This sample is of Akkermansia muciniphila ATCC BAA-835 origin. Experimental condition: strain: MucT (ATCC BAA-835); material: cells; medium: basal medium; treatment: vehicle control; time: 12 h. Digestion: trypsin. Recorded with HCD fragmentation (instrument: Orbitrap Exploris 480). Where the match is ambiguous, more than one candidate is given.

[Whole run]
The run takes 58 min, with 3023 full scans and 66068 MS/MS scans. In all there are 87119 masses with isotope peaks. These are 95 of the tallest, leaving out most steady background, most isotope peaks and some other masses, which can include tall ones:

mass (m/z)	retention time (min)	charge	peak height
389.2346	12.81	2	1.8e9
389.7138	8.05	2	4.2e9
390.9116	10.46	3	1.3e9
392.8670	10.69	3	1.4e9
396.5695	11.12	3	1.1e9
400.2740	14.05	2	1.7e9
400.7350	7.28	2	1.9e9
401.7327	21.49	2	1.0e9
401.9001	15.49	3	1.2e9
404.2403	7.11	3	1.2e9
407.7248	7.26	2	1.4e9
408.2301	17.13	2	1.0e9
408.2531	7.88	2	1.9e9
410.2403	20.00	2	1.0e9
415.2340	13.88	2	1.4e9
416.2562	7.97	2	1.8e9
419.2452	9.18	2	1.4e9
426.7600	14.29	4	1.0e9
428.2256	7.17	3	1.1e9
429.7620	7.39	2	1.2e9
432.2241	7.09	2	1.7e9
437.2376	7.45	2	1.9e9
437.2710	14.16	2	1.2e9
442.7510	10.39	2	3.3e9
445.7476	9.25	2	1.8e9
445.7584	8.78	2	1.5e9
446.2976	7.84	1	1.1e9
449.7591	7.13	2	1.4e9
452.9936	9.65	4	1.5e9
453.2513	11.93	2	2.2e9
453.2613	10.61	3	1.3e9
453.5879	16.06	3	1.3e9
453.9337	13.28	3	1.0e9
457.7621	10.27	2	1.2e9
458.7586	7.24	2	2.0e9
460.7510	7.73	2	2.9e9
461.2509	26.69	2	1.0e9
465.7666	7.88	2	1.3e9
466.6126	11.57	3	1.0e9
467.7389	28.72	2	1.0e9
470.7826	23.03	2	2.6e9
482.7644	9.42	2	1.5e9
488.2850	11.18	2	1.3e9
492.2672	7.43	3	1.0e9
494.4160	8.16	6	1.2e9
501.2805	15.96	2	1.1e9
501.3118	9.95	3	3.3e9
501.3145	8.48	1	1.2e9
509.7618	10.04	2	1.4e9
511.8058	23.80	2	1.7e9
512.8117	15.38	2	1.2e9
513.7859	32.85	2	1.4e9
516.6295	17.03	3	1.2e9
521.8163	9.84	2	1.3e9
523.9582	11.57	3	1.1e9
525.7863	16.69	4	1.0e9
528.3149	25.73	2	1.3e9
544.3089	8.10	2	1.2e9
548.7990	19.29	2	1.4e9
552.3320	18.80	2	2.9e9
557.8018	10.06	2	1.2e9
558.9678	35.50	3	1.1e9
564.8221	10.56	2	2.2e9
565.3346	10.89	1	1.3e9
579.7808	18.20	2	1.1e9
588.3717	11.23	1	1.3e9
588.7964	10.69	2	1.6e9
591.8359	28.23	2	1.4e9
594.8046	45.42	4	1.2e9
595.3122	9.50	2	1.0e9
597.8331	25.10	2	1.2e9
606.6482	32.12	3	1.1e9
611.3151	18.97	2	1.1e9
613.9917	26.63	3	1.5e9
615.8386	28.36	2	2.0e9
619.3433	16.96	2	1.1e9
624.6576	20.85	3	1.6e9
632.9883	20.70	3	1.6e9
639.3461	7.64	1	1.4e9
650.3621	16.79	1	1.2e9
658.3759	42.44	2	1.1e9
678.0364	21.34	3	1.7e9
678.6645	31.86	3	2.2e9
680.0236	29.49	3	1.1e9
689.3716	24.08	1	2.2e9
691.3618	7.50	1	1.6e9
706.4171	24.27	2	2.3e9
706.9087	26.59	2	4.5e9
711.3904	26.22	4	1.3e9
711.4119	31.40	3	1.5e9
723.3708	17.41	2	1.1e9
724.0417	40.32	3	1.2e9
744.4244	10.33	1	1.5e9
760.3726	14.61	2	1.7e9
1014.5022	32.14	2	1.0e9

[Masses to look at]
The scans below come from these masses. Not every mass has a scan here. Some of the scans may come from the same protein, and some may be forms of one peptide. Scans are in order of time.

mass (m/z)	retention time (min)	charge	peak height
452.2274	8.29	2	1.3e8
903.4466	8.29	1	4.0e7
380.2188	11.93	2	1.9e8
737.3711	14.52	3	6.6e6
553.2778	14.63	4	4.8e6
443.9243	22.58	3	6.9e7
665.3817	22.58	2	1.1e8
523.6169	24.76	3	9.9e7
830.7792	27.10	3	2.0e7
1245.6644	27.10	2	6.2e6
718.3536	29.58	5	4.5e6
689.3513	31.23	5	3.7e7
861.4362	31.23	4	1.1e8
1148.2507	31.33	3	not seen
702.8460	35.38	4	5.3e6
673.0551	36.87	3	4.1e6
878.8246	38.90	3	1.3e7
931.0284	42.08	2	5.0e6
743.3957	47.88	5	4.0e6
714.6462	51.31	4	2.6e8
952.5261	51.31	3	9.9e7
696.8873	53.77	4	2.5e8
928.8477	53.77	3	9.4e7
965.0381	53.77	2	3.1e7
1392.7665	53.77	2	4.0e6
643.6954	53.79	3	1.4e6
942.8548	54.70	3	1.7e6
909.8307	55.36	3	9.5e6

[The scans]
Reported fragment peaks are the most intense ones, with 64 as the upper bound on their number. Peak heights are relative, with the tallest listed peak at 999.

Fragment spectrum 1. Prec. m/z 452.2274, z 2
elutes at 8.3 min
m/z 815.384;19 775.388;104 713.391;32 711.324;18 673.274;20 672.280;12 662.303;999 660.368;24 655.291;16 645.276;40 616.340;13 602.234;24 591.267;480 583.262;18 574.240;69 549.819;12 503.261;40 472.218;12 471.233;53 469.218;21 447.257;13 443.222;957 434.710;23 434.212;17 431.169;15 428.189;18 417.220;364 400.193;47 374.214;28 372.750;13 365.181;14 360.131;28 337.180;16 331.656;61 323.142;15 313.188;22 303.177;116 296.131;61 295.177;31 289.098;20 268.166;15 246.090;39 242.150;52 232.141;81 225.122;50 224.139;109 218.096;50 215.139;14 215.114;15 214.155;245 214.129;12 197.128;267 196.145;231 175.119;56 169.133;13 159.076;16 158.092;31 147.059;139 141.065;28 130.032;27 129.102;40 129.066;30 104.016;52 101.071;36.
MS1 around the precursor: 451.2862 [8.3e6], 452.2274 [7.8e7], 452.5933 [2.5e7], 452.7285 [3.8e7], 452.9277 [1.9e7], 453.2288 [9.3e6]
Top hit: QLAC[+71.0371]NAGR, 0.90
From: Chaperonin GroEL (groEL, B2UKV8)
Explained peaks:
101.071 a(1)
129.066 internal AG
158.092 y(1)-NH3
175.119 y(1)
214.129 y(2)-H2O
214.155 a(2)
215.114 y(2)-NH3
218.096 internal AC[+71.0371]-CO
224.139 b(2)-H2O
225.122 b(2)-NH3
232.141 y(2)
242.150 b(2)
246.090 internal AC[+71.0371]
289.098 internal C[+71.0371]N
295.177 b(3)-H2O
303.177 y(3)
313.188 b(3)
323.142 y(6)-NH3 2+
331.656 y(6) 2+
360.131 internal AC[+71.0371]N
400.193 y(4)-NH3
417.220 y(4)
431.169 internal AC[+71.0371]NA
443.222 precursor-H2O 2+
469.218 b(4)-H2O
574.240 y(5)-NH3
583.262 b(5)-H2O
591.267 y(5)
645.276 y(6)-NH3
655.291 b(6)-NH3
662.303 y(6)
711.324 b(7)-H2O
775.388 y(7)

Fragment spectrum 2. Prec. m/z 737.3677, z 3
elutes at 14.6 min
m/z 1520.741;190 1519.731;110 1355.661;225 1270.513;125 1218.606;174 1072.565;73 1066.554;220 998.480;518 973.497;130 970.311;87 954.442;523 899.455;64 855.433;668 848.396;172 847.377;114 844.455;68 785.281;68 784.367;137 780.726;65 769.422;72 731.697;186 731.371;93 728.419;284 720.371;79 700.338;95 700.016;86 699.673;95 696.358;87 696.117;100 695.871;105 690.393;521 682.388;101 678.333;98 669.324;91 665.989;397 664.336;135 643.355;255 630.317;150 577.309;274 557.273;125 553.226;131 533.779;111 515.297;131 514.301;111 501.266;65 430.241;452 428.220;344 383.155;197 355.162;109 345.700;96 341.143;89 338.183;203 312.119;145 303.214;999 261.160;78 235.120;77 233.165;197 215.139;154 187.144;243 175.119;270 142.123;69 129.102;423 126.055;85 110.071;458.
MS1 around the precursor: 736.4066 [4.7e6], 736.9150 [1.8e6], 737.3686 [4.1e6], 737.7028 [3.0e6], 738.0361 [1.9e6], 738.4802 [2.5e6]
Top hit: LTPELREEYSHPDQPDKR, 0.90
From: Sulfatase-modifying factor enzyme-like domain-containing protein (Amuc_1788, B2UMQ0)
Explained peaks:
110.071 Imm-H
175.119 y(1)
187.144 a(2)
215.139 b(2)
235.120 internal HP
303.214 y(2)
341.143 internal PDQ
428.220 y(7) 2+
515.297 y(4)
553.226 internal PDQPD
643.355 y(5)
665.989 y(16) 3+
669.324 b(11)-H2O 2+
678.333 b(11) 2+
699.673 y(17) 3+
731.697 precursor-NH3 3+
784.367 b(13) 2+
848.396 b(14) 2+
855.433 y(7)
954.442 b(16) 2+
998.480 y(16) 2+
1218.606 b(10)
1355.661 b(11)

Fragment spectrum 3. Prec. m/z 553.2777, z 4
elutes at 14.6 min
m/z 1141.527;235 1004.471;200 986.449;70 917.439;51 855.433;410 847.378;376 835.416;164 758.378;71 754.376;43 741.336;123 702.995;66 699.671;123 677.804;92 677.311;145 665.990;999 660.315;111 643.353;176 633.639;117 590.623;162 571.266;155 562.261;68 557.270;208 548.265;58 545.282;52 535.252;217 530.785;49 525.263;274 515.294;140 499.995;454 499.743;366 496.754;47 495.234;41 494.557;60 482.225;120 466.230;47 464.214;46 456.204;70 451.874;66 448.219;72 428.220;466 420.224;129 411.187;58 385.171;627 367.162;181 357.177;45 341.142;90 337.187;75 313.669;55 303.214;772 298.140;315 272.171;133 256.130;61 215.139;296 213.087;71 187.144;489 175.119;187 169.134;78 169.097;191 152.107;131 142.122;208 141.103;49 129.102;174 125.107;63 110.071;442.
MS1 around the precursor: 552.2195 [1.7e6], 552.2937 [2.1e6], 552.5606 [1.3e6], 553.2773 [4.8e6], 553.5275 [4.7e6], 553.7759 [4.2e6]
The same neutral mass as scan 2, at another charge and at about the same time. Shared peaks include scan 2's y(1), y(2), y(4), y(5), y(7), y(7) 2+, y(16) 3+ and y(17) 3+.
Top hit: LTPELREEYSHPDQPDKR, 0.99
From: Sulfatase-modifying factor enzyme-like domain-containing protein (Amuc_1788, B2UMQ0)
Explained peaks:
110.071 Imm-H
175.119 y(1)
187.144 a(2)
213.087 internal PD
215.139 b(2)
303.214 y(2)
313.669 y(5)-NH3 2+
428.220 y(7) 2+
496.754 y(8) 2+
499.743 y(16) 4+
499.995 y(16) 4+ M+1
515.294 y(4)
590.623 y(14) 3+
633.639 y(15) 3+
643.353 y(5)
665.990 y(16) 3+
677.311 y(11)-H2O 2+
677.804 y(11)-NH3 2+
699.671 y(17) 3+
754.376 internal PELREE
758.378 y(6)
855.433 y(7)

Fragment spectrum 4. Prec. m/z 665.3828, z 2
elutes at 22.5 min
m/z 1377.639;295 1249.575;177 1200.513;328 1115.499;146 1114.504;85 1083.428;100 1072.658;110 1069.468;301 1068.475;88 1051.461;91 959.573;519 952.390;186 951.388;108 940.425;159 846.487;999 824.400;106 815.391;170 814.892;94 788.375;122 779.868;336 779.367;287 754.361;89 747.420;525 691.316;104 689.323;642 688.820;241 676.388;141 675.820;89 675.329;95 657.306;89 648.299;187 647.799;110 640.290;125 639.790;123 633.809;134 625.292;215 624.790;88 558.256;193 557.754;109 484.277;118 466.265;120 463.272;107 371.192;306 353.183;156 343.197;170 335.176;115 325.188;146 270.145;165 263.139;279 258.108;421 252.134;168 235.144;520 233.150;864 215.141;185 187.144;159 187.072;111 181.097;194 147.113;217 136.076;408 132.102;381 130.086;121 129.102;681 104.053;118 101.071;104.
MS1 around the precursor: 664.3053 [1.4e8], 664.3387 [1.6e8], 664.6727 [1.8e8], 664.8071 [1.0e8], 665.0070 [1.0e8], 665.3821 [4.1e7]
Top hit: EGALIVANVKGMK, 0.99
From: Chaperonin GroEL (groEL, B2UKV8)
Explained peaks:
104.053 Imm-M
129.102 y(1)-H2O
130.086 y(1)-NH3
147.113 y(1)
187.072 b(2)
258.108 b(3)
335.176 y(3)
343.197 a(4)
353.183 b(4)-H2O
371.192 b(4)
463.272 y(4)
466.265 b(5)-H2O
484.277 b(5)
676.388 y(6)
747.420 y(7)
846.487 y(8)
959.573 y(9)
1072.658 y(10)

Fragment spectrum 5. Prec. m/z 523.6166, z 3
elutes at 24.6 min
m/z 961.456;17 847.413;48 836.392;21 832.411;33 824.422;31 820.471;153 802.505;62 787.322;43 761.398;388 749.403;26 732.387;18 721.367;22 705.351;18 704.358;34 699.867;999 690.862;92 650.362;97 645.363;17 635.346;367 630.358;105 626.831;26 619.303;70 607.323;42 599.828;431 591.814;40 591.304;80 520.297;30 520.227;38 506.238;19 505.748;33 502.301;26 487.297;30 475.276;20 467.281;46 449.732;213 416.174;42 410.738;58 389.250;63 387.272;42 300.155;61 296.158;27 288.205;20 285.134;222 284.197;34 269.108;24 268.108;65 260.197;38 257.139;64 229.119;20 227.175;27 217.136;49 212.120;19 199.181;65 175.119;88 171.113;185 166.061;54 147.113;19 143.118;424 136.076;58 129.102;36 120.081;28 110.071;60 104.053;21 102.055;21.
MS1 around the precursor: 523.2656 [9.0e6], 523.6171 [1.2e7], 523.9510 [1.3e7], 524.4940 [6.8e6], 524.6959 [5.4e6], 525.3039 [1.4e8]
Top hit: AVEAPLRQLACNAGR, 0.99
From: Chaperonin GroEL (groEL, B2UKV8)
Explained peaks:
102.055 Imm-E
143.118 a(2)
171.113 b(2)
175.119 y(1)
229.119 internal VE
300.155 b(3)
520.227 y(5)
599.828 y(11) 2+
626.831 y(12)-NH3 2+
635.346 y(12) 2+
690.862 y(13)-H2O 2+
699.867 y(13) 2+
704.358 y(7)
749.403 y(14) 2+
832.411 y(8)
Further peaks fit a co-eluting peptide: FHMQDVLR (2+), giving b(2) 285.134, y(2) 288.205, y(3) 387.272, b(3) 416.174, y(4) 502.301, y(5) 630.358, y(6) 761.398

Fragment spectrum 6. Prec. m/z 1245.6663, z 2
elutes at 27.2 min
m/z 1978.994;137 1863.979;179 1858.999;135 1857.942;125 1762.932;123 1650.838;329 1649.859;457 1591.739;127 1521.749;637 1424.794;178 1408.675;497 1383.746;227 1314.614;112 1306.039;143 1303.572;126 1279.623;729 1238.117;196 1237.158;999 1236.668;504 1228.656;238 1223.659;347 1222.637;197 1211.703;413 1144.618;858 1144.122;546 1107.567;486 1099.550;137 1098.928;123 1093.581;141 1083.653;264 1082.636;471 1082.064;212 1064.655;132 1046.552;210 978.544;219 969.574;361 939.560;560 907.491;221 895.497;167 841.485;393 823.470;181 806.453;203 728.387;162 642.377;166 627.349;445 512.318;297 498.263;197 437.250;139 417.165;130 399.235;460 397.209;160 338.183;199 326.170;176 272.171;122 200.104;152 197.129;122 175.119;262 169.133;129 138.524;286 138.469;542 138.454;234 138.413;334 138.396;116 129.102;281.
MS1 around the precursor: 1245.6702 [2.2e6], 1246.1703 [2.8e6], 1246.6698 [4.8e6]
Top hit: AQKAIDTLKLEGDEATGAQIVYR, 0.99
From: Chaperonin GroEL (groEL, B2UKV8)
Explained peaks:
175.119 y(1)
200.104 b(2)
338.183 y(2)
399.235 b(4)
417.165 internal DEAT
437.250 y(3)
512.318 b(5)
627.349 b(6)
728.387 b(7)
806.453 y(7)
823.470 b(8)-H2O
841.485 b(8)
907.491 y(8)
969.574 b(9)
978.544 y(9)
1046.552 y(19) 2+
1064.655 b(10)-H2O
1082.064 y(20) 2+
1082.636 b(10)
1107.567 y(10)
1211.703 b(11)
1236.668 precursor-H2O 2+
1237.158 precursor-NH3 2+
1279.623 y(12)
1383.746 b(13)
1408.675 y(13)
1521.749 y(14)
1649.859 y(15)
1762.932 y(16)
1863.979 y(17)
1978.994 y(18)

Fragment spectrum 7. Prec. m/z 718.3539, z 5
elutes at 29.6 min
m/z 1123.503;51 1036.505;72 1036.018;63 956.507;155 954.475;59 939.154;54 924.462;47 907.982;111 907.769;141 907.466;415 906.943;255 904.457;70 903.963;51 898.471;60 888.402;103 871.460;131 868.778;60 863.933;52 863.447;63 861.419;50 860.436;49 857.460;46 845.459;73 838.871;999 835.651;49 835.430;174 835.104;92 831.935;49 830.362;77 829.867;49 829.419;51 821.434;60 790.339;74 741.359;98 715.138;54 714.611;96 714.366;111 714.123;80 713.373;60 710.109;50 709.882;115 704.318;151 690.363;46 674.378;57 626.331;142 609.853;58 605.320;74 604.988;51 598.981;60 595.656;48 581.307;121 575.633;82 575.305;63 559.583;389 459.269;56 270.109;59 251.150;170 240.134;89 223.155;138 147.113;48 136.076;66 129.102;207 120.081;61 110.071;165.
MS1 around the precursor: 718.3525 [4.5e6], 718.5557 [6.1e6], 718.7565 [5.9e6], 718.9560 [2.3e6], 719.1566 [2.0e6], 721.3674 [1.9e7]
Top hit: HIFLDDKSAVRLMNTAVPGDFHEETSRDQMK, 0.90
From: Sulfatase-modifying factor enzyme-like domain-containing protein (Amuc_1788, B2UMQ0)
Explained peaks:
110.071 Imm-H
120.081 Imm-F
129.102 y(1)-H2O
147.113 y(1)
223.155 a(2)
251.150 b(2)
270.109 internal PGD
559.583 y(14) 3+
581.307 b(15) 3+
604.988 b(16) 3+
605.320 b(16) 3+ M+1
626.331 b(5)
704.318 y(11) 2+
741.359 b(6)
790.339 y(13) 2+
829.867 y(14)-H2O 2+
830.362 y(14)-NH3 2+
838.871 y(14) 2+
871.460 b(15) 2+
888.402 y(15) 2+
898.471 b(16)-NH3 2+
956.507 b(17) 2+
1123.503 y(9)

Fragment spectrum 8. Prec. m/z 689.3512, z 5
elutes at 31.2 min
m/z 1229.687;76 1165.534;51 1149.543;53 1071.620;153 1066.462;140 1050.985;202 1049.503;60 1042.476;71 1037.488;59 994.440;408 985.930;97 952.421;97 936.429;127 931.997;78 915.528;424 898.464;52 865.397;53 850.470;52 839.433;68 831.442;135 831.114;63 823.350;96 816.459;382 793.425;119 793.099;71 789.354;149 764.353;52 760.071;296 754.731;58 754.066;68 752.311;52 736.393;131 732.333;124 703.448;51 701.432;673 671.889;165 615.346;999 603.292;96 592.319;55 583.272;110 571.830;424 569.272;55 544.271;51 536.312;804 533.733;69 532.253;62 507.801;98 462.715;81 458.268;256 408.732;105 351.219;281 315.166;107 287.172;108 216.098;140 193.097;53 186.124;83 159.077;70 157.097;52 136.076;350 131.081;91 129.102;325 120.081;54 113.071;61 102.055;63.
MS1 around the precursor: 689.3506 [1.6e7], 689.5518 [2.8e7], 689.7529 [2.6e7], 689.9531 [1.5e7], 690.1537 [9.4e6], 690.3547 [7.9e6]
Top hit: GMKNTAEGYNVATDKYEDLLSAGVVDPTKVTR, 0.99
From: Chaperonin GroEL (groEL, B2UKV8)
Explained peaks:
102.055 Imm-E
129.102 internal GV-CO
131.081 internal SA-CO
136.076 Imm-Y
157.097 internal GV
159.077 internal SA
216.098 internal NT
315.166 internal SAGV
351.219 y(6) 2+
408.732 y(7) 2+
458.268 y(8) 2+
507.801 y(9) 2+
532.253 b(5)
533.733 b(10) 2+
536.312 y(10) 2+
571.830 y(11) 2+
583.272 b(11) 2+
603.292 b(6)
615.346 y(12) 2+
671.889 y(13) 2+
701.432 y(6)
732.333 b(7)
736.393 y(20) 3+
760.071 y(21) 3+
789.354 b(8)
793.099 y(22) 3+
816.459 y(7)
831.114 y(23) 3+
831.442 y(23) 3+ M+1
850.470 y(16) 2+
915.528 y(8)
931.997 y(17) 2+
952.421 b(9)
985.930 b(18)-NH3 2+
994.440 b(18) 2+
1042.476 b(19)-NH3 2+
1050.985 b(19) 2+
1066.462 b(10)
1071.620 y(10)
1165.534 b(11)
1229.687 y(12)

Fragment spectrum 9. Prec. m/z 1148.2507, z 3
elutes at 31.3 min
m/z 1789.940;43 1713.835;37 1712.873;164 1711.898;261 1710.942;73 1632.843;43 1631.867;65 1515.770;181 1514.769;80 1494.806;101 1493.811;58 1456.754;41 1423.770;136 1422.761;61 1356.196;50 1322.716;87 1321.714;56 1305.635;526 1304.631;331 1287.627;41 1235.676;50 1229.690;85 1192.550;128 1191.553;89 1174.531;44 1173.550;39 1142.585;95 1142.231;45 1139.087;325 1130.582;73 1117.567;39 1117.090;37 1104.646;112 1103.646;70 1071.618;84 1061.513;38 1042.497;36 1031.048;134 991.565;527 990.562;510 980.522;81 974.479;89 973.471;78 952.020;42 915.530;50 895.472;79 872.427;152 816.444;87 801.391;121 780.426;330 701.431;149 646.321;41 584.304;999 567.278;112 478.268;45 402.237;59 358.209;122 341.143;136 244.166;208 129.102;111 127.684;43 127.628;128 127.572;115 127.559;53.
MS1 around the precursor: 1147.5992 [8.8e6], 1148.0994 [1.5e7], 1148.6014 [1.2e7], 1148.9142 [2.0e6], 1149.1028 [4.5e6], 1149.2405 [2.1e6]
The same neutral mass as scan 8, in a different charge state and at about the same time. Shared peaks include that scan's y(6), y(8), y(10) and y(12).
Top hit: GMKNTAEGYNVATDKYEDLLSAGVVDPTKVTR, 0.60
From: Chaperonin GroEL (groEL, B2UKV8), if the peptide is right
Explained peaks:
358.209 y(3)-NH3
701.431 y(6)
915.530 y(8)
1071.618 y(10)
1130.582 y(21)-H2O 2+
1142.231 precursor-H2O 3+
1142.585 precursor-NH3 3+
1229.690 y(12)
1305.635 b(25)-NH3 2+
1356.196 y(25) 2+
Further peaks fit a co-eluting peptide: YATGIGTHATSMIPLPVPENPK (2+), giving y(2) 244.166, y(5) 584.304, y(7) 780.426, b(8) 801.391, b(9) 872.427, b(10) 973.471, y(9) 990.562, y(10) 1103.646, b(12) 1191.553, b(13) 1304.631, y(12) 1321.714, y(13) 1422.761, y(14) 1493.811, b(15) 1514.769

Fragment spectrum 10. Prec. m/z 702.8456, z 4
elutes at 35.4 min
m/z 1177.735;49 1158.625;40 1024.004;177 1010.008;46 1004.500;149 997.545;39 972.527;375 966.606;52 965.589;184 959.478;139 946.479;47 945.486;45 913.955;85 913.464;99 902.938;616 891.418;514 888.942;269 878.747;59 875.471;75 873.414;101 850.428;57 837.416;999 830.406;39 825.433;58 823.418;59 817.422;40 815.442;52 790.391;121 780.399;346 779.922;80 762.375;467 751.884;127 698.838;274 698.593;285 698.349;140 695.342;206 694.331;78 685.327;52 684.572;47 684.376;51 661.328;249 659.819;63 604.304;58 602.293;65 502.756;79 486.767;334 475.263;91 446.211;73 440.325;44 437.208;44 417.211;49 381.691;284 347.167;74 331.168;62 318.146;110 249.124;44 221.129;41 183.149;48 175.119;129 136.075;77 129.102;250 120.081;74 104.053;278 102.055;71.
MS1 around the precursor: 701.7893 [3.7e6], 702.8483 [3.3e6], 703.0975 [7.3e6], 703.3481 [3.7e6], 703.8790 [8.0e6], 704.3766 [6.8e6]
Top hit: YRLPERGEWMALGNMLETGEKGDR, 0.99
From: Sulfatase-modifying factor enzyme-like domain-containing protein (Amuc_1788, B2UMQ0)
Explained peaks:
102.055 Imm-E
104.053 Imm-M
136.075 Imm-Y
175.119 y(1)
331.168 y(6) 2+
347.167 y(3)
381.691 y(7) 2+
437.208 y(8)-H2O 2+
446.211 y(8) 2+
475.263 y(4)
502.756 y(9) 2+
602.293 b(15) 3+
604.304 y(5)
659.819 b(10) 2+
661.328 y(6)
695.342 b(11) 2+
698.349 precursor-H2O 4+
698.593 precursor-NH3 4+
698.838 precursor-NH3 4+ M+1
751.884 b(12) 2+
762.375 y(7)
780.399 b(13) 2+
830.406 y(22) 3+
837.416 b(14) 2+
873.414 y(8)-H2O
878.747 b(23) 3+
891.418 y(8)
902.938 b(15) 2+
959.478 b(16) 2+
1004.500 y(9)
1024.004 b(17) 2+

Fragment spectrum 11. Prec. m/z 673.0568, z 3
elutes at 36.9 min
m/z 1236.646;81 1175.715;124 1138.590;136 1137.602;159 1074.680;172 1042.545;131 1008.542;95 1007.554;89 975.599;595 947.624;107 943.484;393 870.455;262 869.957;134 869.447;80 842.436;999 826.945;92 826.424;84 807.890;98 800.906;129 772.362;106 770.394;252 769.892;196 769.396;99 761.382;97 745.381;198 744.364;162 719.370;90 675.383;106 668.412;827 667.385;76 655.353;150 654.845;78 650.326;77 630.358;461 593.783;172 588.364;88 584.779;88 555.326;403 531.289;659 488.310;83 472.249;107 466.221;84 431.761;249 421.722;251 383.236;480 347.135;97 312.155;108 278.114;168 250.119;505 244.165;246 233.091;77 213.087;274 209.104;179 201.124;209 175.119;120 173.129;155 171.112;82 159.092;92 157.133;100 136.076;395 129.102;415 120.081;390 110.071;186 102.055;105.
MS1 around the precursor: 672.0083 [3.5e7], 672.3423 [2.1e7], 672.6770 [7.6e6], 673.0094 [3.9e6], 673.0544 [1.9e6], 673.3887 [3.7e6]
Top hit: RLGIDLPPLVTPDVPGTTR, 0.99
From: Sulfatase-modifying factor enzyme-like domain-containing protein (Amuc_1788, B2UMQ0)
Explained peaks:
171.112 internal LG
173.129 internal VT-CO
175.119 y(1)
201.124 internal VT
213.087 internal PD
312.155 internal PDV
383.236 b(7) 2+
421.722 y(8) 2+
431.761 b(8) 2+
472.249 y(9) 2+
531.289 y(5)
555.326 b(5)
588.364 b(11) 2+
630.358 y(6)
667.385 precursor-NH3 3+
668.412 b(6)
675.383 y(13) 2+
745.381 y(7)
842.436 y(8)
943.484 y(9)
975.599 b(9)
1042.545 y(10)
1175.715 b(11)

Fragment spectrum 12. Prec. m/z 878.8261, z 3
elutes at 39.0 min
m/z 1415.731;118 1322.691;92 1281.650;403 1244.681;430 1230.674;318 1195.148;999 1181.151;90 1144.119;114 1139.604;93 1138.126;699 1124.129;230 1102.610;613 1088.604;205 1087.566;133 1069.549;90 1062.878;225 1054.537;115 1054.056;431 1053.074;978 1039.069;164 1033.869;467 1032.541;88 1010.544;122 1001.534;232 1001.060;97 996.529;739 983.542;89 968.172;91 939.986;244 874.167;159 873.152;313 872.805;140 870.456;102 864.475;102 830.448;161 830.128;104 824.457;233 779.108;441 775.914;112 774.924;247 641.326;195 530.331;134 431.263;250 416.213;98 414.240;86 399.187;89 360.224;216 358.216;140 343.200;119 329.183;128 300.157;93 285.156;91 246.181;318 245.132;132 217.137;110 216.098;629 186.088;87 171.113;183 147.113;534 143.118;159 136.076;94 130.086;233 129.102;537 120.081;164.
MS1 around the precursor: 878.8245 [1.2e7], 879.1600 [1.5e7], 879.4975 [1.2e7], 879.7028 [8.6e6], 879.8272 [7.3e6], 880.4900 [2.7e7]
Top hit: AVEAPLRQLAC[+71.0371]NAGREGALIVANVK, 0.25
From: Chaperonin GroEL (groEL, B2UKV8), if the peptide is right
Explained peaks:
129.102 y(1)-H2O
130.086 y(1)-NH3
143.118 a(2)
147.113 y(1)
171.113 b(2)
186.088 internal NA
246.181 y(2)
285.156 internal VAN
300.157 b(3)
343.200 y(3)-NH3
360.224 y(3)
414.240 y(4)-NH3
431.263 y(4)
530.331 y(5)
779.108 y(22) 3+
873.152 precursor-NH3 3+
939.986 b(18) 2+
996.529 b(19) 2+
1053.074 b(20) 2+
1102.610 b(21) 2+
1124.129 y(21)-NH3 2+
1138.126 b(22) 2+
1195.148 b(23) 2+
1244.681 b(24) 2+

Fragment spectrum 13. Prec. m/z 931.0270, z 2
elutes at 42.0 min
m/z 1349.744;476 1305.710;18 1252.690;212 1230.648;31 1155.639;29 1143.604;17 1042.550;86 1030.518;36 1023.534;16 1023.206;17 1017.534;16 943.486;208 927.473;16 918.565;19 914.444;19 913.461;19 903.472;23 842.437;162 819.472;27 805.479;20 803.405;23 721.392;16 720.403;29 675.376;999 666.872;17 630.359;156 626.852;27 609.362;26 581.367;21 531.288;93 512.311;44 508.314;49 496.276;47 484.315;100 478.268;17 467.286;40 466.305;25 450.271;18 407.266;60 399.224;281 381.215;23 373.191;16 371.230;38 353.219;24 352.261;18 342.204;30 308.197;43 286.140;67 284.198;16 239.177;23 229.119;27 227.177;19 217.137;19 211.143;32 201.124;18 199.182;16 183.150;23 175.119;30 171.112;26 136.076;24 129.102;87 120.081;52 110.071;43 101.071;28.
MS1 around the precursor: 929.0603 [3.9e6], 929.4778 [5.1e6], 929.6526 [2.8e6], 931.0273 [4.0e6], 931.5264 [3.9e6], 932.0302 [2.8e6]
Relative to scan 11, the neutral mass is about 156.11 Da lighter. The peaks in common include that scan's y(1), y(5), y(6), y(8), y(9), y(10) and y(13) 2+. Shifted by that mass: that scan's b(5) to 399.224 (b(4) here), b(6) to 512.311 (b(5) here).
Top hit: LGIDLPPLVTPDVPGTTR, 0.99
From: Sulfatase-modifying factor enzyme-like domain-containing protein (Amuc_1788, B2UMQ0)
Explained peaks:
171.112 b(2)
175.119 y(1)
183.150 internal LP-CO
201.124 internal VT
211.143 internal LP
229.119 internal ID
284.198 b(3)
286.140 internal GID
308.197 internal LPP
342.204 internal IDL
371.230 a(4)
381.215 b(4)-H2O
399.224 b(4)
407.266 internal PPLV
484.315 a(5)
508.314 internal PPLVT
512.311 b(5)
531.288 y(5)
581.367 a(6)
609.362 b(6)
626.852 y(12) 2+
630.359 y(6)
675.376 y(13) 2+
842.437 y(8)
918.565 b(9)
943.486 y(9)
1042.550 y(10)
1155.639 y(11)
1252.690 y(12)
1349.744 y(13)

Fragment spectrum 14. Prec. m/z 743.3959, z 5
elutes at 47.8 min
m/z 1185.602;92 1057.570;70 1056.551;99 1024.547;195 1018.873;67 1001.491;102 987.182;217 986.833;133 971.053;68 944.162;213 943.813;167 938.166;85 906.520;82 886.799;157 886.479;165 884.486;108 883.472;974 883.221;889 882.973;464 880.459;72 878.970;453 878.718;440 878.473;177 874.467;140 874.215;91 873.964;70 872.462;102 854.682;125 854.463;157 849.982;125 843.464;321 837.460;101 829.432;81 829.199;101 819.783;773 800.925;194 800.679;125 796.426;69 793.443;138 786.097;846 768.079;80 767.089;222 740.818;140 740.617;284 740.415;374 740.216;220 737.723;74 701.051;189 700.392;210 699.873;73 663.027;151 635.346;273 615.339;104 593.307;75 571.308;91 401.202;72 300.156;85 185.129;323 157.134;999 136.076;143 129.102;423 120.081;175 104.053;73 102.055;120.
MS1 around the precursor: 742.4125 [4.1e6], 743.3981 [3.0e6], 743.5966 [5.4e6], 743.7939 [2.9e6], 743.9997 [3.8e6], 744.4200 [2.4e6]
Top hit: AIDTLKLEGDEATGAQIVYRAVEAPLRQLACNAGR, 0.90
From: Chaperonin GroEL (groEL, B2UKV8)
Explained peaks:
102.055 Imm-E
136.076 Imm-Y
157.134 a(2)
185.129 b(2)
300.156 b(3)
401.202 b(4)
593.307 b(11) 2+
635.346 y(12) 2+
663.027 y(18) 3+
699.873 y(13) 2+
767.089 y(21) 3+
786.097 y(22) 3+
819.783 y(23) 3+
843.464 y(24) 3+
854.463 y(16)-NH3 2+
886.479 y(25) 3+
943.813 y(27) 3+
986.833 y(28) 3+
1024.547 y(29) 3+
1056.551 b(10)
1185.602 b(11)

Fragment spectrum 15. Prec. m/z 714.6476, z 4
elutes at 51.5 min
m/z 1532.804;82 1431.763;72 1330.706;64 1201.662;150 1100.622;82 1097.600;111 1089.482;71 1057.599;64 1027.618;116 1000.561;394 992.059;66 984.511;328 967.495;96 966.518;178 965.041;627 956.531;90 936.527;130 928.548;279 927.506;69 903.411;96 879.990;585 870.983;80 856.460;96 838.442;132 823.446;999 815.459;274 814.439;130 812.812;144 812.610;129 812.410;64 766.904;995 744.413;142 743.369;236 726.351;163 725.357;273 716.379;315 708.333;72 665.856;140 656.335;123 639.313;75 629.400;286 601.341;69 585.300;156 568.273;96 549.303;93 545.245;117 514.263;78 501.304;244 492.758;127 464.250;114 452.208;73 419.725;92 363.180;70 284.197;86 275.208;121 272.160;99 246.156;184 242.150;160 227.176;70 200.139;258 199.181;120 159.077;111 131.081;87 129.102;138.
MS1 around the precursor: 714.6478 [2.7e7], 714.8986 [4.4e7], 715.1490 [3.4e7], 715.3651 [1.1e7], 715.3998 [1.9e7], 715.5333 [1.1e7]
Top hit: SALQNAASIAGLLLTTEC[+71.0371]VIADKPEKK, 0.90
From: Chaperonin GroEL (groEL, B2UKV8)
Explained peaks:
129.102 y(1)-H2O
131.081 a(2)
159.077 b(2)
199.181 internal LL-CO
227.176 internal LL
242.150 y(4)-H2O 2+
272.160 b(3)
275.208 y(2)
284.197 internal GLL
501.304 y(4)
514.263 b(5)
549.303 y(14) 3+
568.273 b(6)-NH3
585.300 b(6)
601.341 y(10) 2+
629.400 y(5)
639.313 b(7)-NH3
656.335 b(7)
665.856 y(11) 2+
716.379 y(12) 2+
725.357 b(8)-H2O
743.369 b(8)
766.904 y(13) 2+
814.439 y(14)-H2O 2+
815.459 y(7)
823.446 y(14) 2+
838.442 b(9)-H2O
856.460 b(9)
870.983 y(15)-H2O 2+
879.990 y(15) 2+
928.548 y(8)
936.527 y(16) 2+
956.531 y(17)-NH3 2+
965.041 y(17) 2+
967.495 b(11)-NH3
984.511 b(11)
1000.561 y(18) 2+
1027.618 y(9)
1097.600 b(12)
1100.622 y(20) 2+
1201.662 y(10)
1330.706 y(11)
1431.763 y(12)
1532.804 y(13)

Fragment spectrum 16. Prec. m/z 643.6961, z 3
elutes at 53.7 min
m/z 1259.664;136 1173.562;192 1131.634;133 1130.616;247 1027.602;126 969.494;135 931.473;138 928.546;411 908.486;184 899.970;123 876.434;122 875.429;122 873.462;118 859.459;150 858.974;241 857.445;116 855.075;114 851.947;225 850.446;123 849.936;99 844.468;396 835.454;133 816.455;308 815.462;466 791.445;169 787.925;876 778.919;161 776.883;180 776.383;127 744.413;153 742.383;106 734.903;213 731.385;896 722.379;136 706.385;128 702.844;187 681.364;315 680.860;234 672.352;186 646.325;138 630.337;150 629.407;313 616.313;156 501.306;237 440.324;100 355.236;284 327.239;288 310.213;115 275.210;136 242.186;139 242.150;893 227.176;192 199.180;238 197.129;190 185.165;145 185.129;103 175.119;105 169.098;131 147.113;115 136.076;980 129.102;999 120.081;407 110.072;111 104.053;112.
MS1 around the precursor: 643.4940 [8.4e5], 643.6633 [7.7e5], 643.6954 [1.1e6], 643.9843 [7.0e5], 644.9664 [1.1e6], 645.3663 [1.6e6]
Against scan 15, this peptide measures about 926.49 Da lighter. Recurring here: that scan's y(2), y(4), y(5), y(7), y(8) and y(9).
Top hit: AGLLLTTECVIADKPEKK, 0.99
From: Chaperonin GroEL (groEL, B2UKV8)
Explained peaks:
129.102 y(1)-H2O
147.113 y(1)
185.129 internal IA
199.180 internal LL-CO
227.176 internal LL
242.150 b(3)
275.210 y(2)
327.239 a(4)
355.236 b(4)
501.306 y(4)
629.407 y(5)
630.337 y(11) 2+
672.352 y(12)-NH3 2+
680.860 y(12) 2+
681.364 y(12) 2+ M+1
706.385 b(14)-NH3 2+
722.379 y(13)-H2O 2+
731.385 y(13) 2+
778.919 y(14)-H2O 2+
787.925 y(14) 2+
815.462 y(7)
835.454 y(15)-H2O 2+
844.468 y(15) 2+
928.546 y(8)
1027.602 y(9)
1130.616 y(10)
1259.664 y(11)

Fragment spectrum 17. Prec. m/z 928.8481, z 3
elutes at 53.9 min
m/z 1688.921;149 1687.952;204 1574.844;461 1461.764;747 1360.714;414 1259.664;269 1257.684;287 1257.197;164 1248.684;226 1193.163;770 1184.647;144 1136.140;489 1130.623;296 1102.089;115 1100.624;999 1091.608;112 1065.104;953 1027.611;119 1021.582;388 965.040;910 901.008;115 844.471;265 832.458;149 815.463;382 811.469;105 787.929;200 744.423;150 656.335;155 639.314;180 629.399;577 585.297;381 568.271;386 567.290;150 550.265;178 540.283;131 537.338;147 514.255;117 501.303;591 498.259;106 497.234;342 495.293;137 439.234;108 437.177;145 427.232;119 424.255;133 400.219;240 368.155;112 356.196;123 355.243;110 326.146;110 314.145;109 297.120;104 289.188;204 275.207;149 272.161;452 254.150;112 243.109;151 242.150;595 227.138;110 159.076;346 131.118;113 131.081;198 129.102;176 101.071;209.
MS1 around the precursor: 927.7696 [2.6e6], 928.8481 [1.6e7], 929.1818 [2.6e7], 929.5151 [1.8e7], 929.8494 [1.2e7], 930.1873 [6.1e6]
Compared with scan 15, the neutral mass is about 71.04 Da lighter. Shared peaks include that scan's b(5), b(6), b(7), y(2), y(4), y(5), y(7) and y(9). Shifted by that mass, divided by the ion's charge: scan 15's y(10) to 1130.623, y(11) to 1259.664, y(12) to 1360.714, y(13) to 1461.764, y(14) 2+ to 787.929.
Top hit: SALQNAASIAGLLLTTECVIADKPEKK, 0.99
From: Chaperonin GroEL (groEL, B2UKV8)
Explained peaks:
101.071 Imm-Q
129.102 y(1)-H2O
131.081 a(2)
159.076 b(2)
242.150 y(4)-H2O 2+
243.109 internal QN
254.150 b(3)-H2O
272.161 b(3)
275.207 y(2)
314.145 internal QNA
356.196 internal LQN
400.219 b(4)
427.232 internal ALQN
497.234 b(5)-NH3
501.303 y(4)
514.255 b(5)
567.290 b(6)-H2O
568.271 b(6)-NH3
585.297 b(6)
629.399 y(5)
639.314 b(7)-NH3
656.335 b(7)
744.423 y(6)
787.929 y(14) 2+
815.463 y(7)
844.471 y(15) 2+
901.008 y(16) 2+
965.040 y(18) 2+
1021.582 y(19) 2+
1027.611 y(9)
1065.104 y(20) 2+
1091.608 y(21)-H2O 2+
1100.624 y(21) 2+
1130.623 y(10)
1136.140 y(22) 2+
1184.647 y(23)-NH3 2+
1193.163 y(23) 2+
1248.684 y(24)-NH3 2+
1257.197 y(24) 2+
1259.664 y(11)
1360.714 y(12)
1461.764 y(13)
1574.844 y(14)
1687.952 y(15)

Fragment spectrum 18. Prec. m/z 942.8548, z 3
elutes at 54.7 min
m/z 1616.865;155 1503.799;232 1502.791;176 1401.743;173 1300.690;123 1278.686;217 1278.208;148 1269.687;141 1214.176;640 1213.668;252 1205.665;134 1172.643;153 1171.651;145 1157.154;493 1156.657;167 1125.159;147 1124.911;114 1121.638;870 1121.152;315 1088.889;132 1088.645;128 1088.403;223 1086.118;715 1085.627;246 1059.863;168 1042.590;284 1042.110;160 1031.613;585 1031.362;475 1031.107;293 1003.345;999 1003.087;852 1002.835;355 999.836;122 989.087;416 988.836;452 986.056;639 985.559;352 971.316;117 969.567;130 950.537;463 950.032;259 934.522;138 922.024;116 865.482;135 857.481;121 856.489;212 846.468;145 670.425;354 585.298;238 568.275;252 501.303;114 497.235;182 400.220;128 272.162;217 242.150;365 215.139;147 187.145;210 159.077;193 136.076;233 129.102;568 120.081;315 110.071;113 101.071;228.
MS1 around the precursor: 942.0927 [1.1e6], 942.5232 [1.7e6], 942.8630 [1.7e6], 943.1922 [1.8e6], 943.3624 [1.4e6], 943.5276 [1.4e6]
Against scan 17, the neutral mass is about 42.02 Da heavier. Shared peaks include scan 17's b(2), b(3), b(4), b(6) and y(4). Moved by the same mass, divided by the ion's charge: that scan's y(7) to 857.481, y(10) to 1172.643, y(13) to 1503.799, y(14) to 1616.865, y(15) 2+ to 865.482.
Top hit: SALQNAASIAGLLLTTECVIADK[+42.0106]PEKK, 0.80; else SALQNAASIAGLLLTTECVIADKPEK[+42.0106]K, 0.10
From: Chaperonin GroEL (groEL, B2UKV8)
Explained peaks, taking the likeliest candidate:
101.071 Imm-Q
129.102 y(1)-H2O
159.077 b(2)
242.150 y(4)-H2O 2+
272.162 b(3)
400.220 b(4)
497.235 b(5)-NH3
501.303 y(4)
568.275 b(6)-NH3
585.298 b(6)
856.489 y(15)-H2O 2+
857.481 y(7)
865.482 y(15) 2+
922.024 y(16) 2+
950.537 y(17) 2+
986.056 y(18) 2+
1042.590 y(19) 2+
1086.118 y(20) 2+
1121.638 y(21) 2+
1157.154 y(22) 2+
1172.643 y(10)
1205.665 y(23)-NH3 2+
1214.176 y(23) 2+
1269.687 y(24)-NH3 2+
1278.208 y(24) 2+
1503.799 y(13)
1616.865 y(14)

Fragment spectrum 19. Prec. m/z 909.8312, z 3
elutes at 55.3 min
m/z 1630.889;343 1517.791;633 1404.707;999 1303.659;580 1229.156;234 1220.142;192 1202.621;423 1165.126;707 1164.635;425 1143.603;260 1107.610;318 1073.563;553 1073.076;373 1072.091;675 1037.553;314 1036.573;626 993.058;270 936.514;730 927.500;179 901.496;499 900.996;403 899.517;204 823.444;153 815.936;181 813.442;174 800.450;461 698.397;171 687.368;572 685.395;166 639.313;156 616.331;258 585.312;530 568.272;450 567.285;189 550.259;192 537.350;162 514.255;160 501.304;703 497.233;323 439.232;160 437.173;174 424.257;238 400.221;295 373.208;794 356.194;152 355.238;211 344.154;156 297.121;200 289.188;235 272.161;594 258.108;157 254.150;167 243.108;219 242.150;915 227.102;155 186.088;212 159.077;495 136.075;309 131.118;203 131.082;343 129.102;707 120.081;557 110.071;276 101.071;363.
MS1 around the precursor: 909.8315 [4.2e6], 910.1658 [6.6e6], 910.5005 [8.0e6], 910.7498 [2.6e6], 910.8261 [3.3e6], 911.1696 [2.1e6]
Against scan 15, this peptide measures about 128.09 Da lighter. Shared peaks include that scan's b(2) and b(3). Moved by the same mass: scan 15's y(4) to 373.208 (y(3) here), y(5) to 501.304 (y(4) here), y(7) to 687.368 (y(6) here), y(8) to 800.450 (y(7) here), y(9) to 899.517 (y(8) here).
Top hit: SALQNAASIAGLLLTTEC[+71.0371]VIADKPEK, 0.90
From: Chaperonin GroEL (groEL, B2UKV8)
Explained peaks:
101.071 Imm-Q
129.102 y(1)-H2O
131.082 a(2)
159.077 b(2)
186.088 internal NA
227.102 internal PE
242.150 y(4)-H2O 2+
243.108 internal QN
254.150 b(3)-H2O
272.161 b(3)
356.194 internal LQN
373.208 y(3)
400.221 b(4)
497.233 b(5)-NH3
501.304 y(4)
567.285 b(6)-H2O
568.272 b(6)-NH3
616.331 y(5)
639.313 b(7)-NH3
687.368 y(6)
800.450 y(7)
815.936 y(14) 2+
899.517 y(8)
900.996 y(16) 2+
901.496 y(16) 2+ M+1
927.500 b(10)
936.514 y(17) 2+
993.058 y(18) 2+
1036.573 y(19) 2+
1072.091 y(20) 2+
1073.563 y(9)
1107.610 y(21) 2+
1164.635 y(22) 2+
1202.621 y(10)
1220.142 y(23)-NH3 2+
1303.659 y(11)
1404.707 y(12)
1517.791 y(13)
1630.889 y(14)

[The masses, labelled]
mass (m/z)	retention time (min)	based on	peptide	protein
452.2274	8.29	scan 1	QLAC[+71.0371]NAGR	groEL
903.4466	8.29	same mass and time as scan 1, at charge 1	QLAC[+71.0371]NAGR	groEL
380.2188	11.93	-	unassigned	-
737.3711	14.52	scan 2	LTPELREEYSHPDQPDKR	Sulfatase-modifying factor enzyme-like domain-containing protein (B2UMQ0)
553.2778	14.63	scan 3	LTPELREEYSHPDQPDKR	Sulfatase-modifying factor enzyme-like domain-containing protein (B2UMQ0)
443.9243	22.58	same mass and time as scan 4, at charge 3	EGALIVANVKGMK	groEL
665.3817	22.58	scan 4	EGALIVANVKGMK	groEL
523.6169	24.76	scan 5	AVEAPLRQLACNAGR	groEL
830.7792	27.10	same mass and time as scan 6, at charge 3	AQKAIDTLKLEGDEATGAQIVYR	groEL
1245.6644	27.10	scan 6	AQKAIDTLKLEGDEATGAQIVYR	groEL
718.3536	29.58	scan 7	HIFLDDKSAVRLMNTAVPGDFHEETSRDQMK	Sulfatase-modifying factor enzyme-like domain-containing protein (B2UMQ0)
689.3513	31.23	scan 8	GMKNTAEGYNVATDKYEDLLSAGVVDPTKVTR	groEL
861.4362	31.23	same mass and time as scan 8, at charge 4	GMKNTAEGYNVATDKYEDLLSAGVVDPTKVTR	groEL
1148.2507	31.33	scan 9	GMKNTAEGYNVATDKYEDLLSAGVVDPTKVTR (uncertain)	groEL, if the peptide is right
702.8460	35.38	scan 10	YRLPERGEWMALGNMLETGEKGDR	Sulfatase-modifying factor enzyme-like domain-containing protein (B2UMQ0)
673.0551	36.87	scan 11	RLGIDLPPLVTPDVPGTTR	Sulfatase-modifying factor enzyme-like domain-containing protein (B2UMQ0)
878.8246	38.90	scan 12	AVEAPLRQLAC[+71.0371]NAGREGALIVANVK (only a guess)	groEL, if the peptide is right
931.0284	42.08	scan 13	LGIDLPPLVTPDVPGTTR	Sulfatase-modifying factor enzyme-like domain-containing protein (B2UMQ0)
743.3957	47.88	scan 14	AIDTLKLEGDEATGAQIVYRAVEAPLRQLACNAGR	groEL
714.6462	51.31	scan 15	SALQNAASIAGLLLTTEC[+71.0371]VIADKPEKK	groEL
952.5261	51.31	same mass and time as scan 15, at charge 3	SALQNAASIAGLLLTTEC[+71.0371]VIADKPEKK	groEL
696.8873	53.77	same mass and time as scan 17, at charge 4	SALQNAASIAGLLLTTECVIADKPEKK	groEL
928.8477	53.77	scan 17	SALQNAASIAGLLLTTECVIADKPEKK	groEL
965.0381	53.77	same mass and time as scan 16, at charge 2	AGLLLTTECVIADKPEKK	groEL
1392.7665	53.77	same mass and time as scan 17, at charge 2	SALQNAASIAGLLLTTECVIADKPEKK	groEL
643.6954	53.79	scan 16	AGLLLTTECVIADKPEKK	groEL
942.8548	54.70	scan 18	SALQNAASIAGLLLTTECVIADK[+42.0106]PEKK (site uncertain)	groEL
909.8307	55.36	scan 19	SALQNAASIAGLLLTTEC[+71.0371]VIADKPEK	groEL

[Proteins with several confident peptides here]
- Scans 1, 4, 5, 6, 8, 14, 15, 16, 17, 18 and 19: 9 peptides of Chaperonin GroEL (groEL, B2UKV8). These scans cover residues 421-527 of its 550 residues. Scans 9 and 12 may belong here too.
- Scans 2, 3, 7, 10, 11 and 13: 5 peptides of Sulfatase-modifying factor enzyme-like domain-containing protein (Amuc_1788, B2UMQ0). These scans cover residues 138-187, 327-344 and 402-425 of its 507 residues.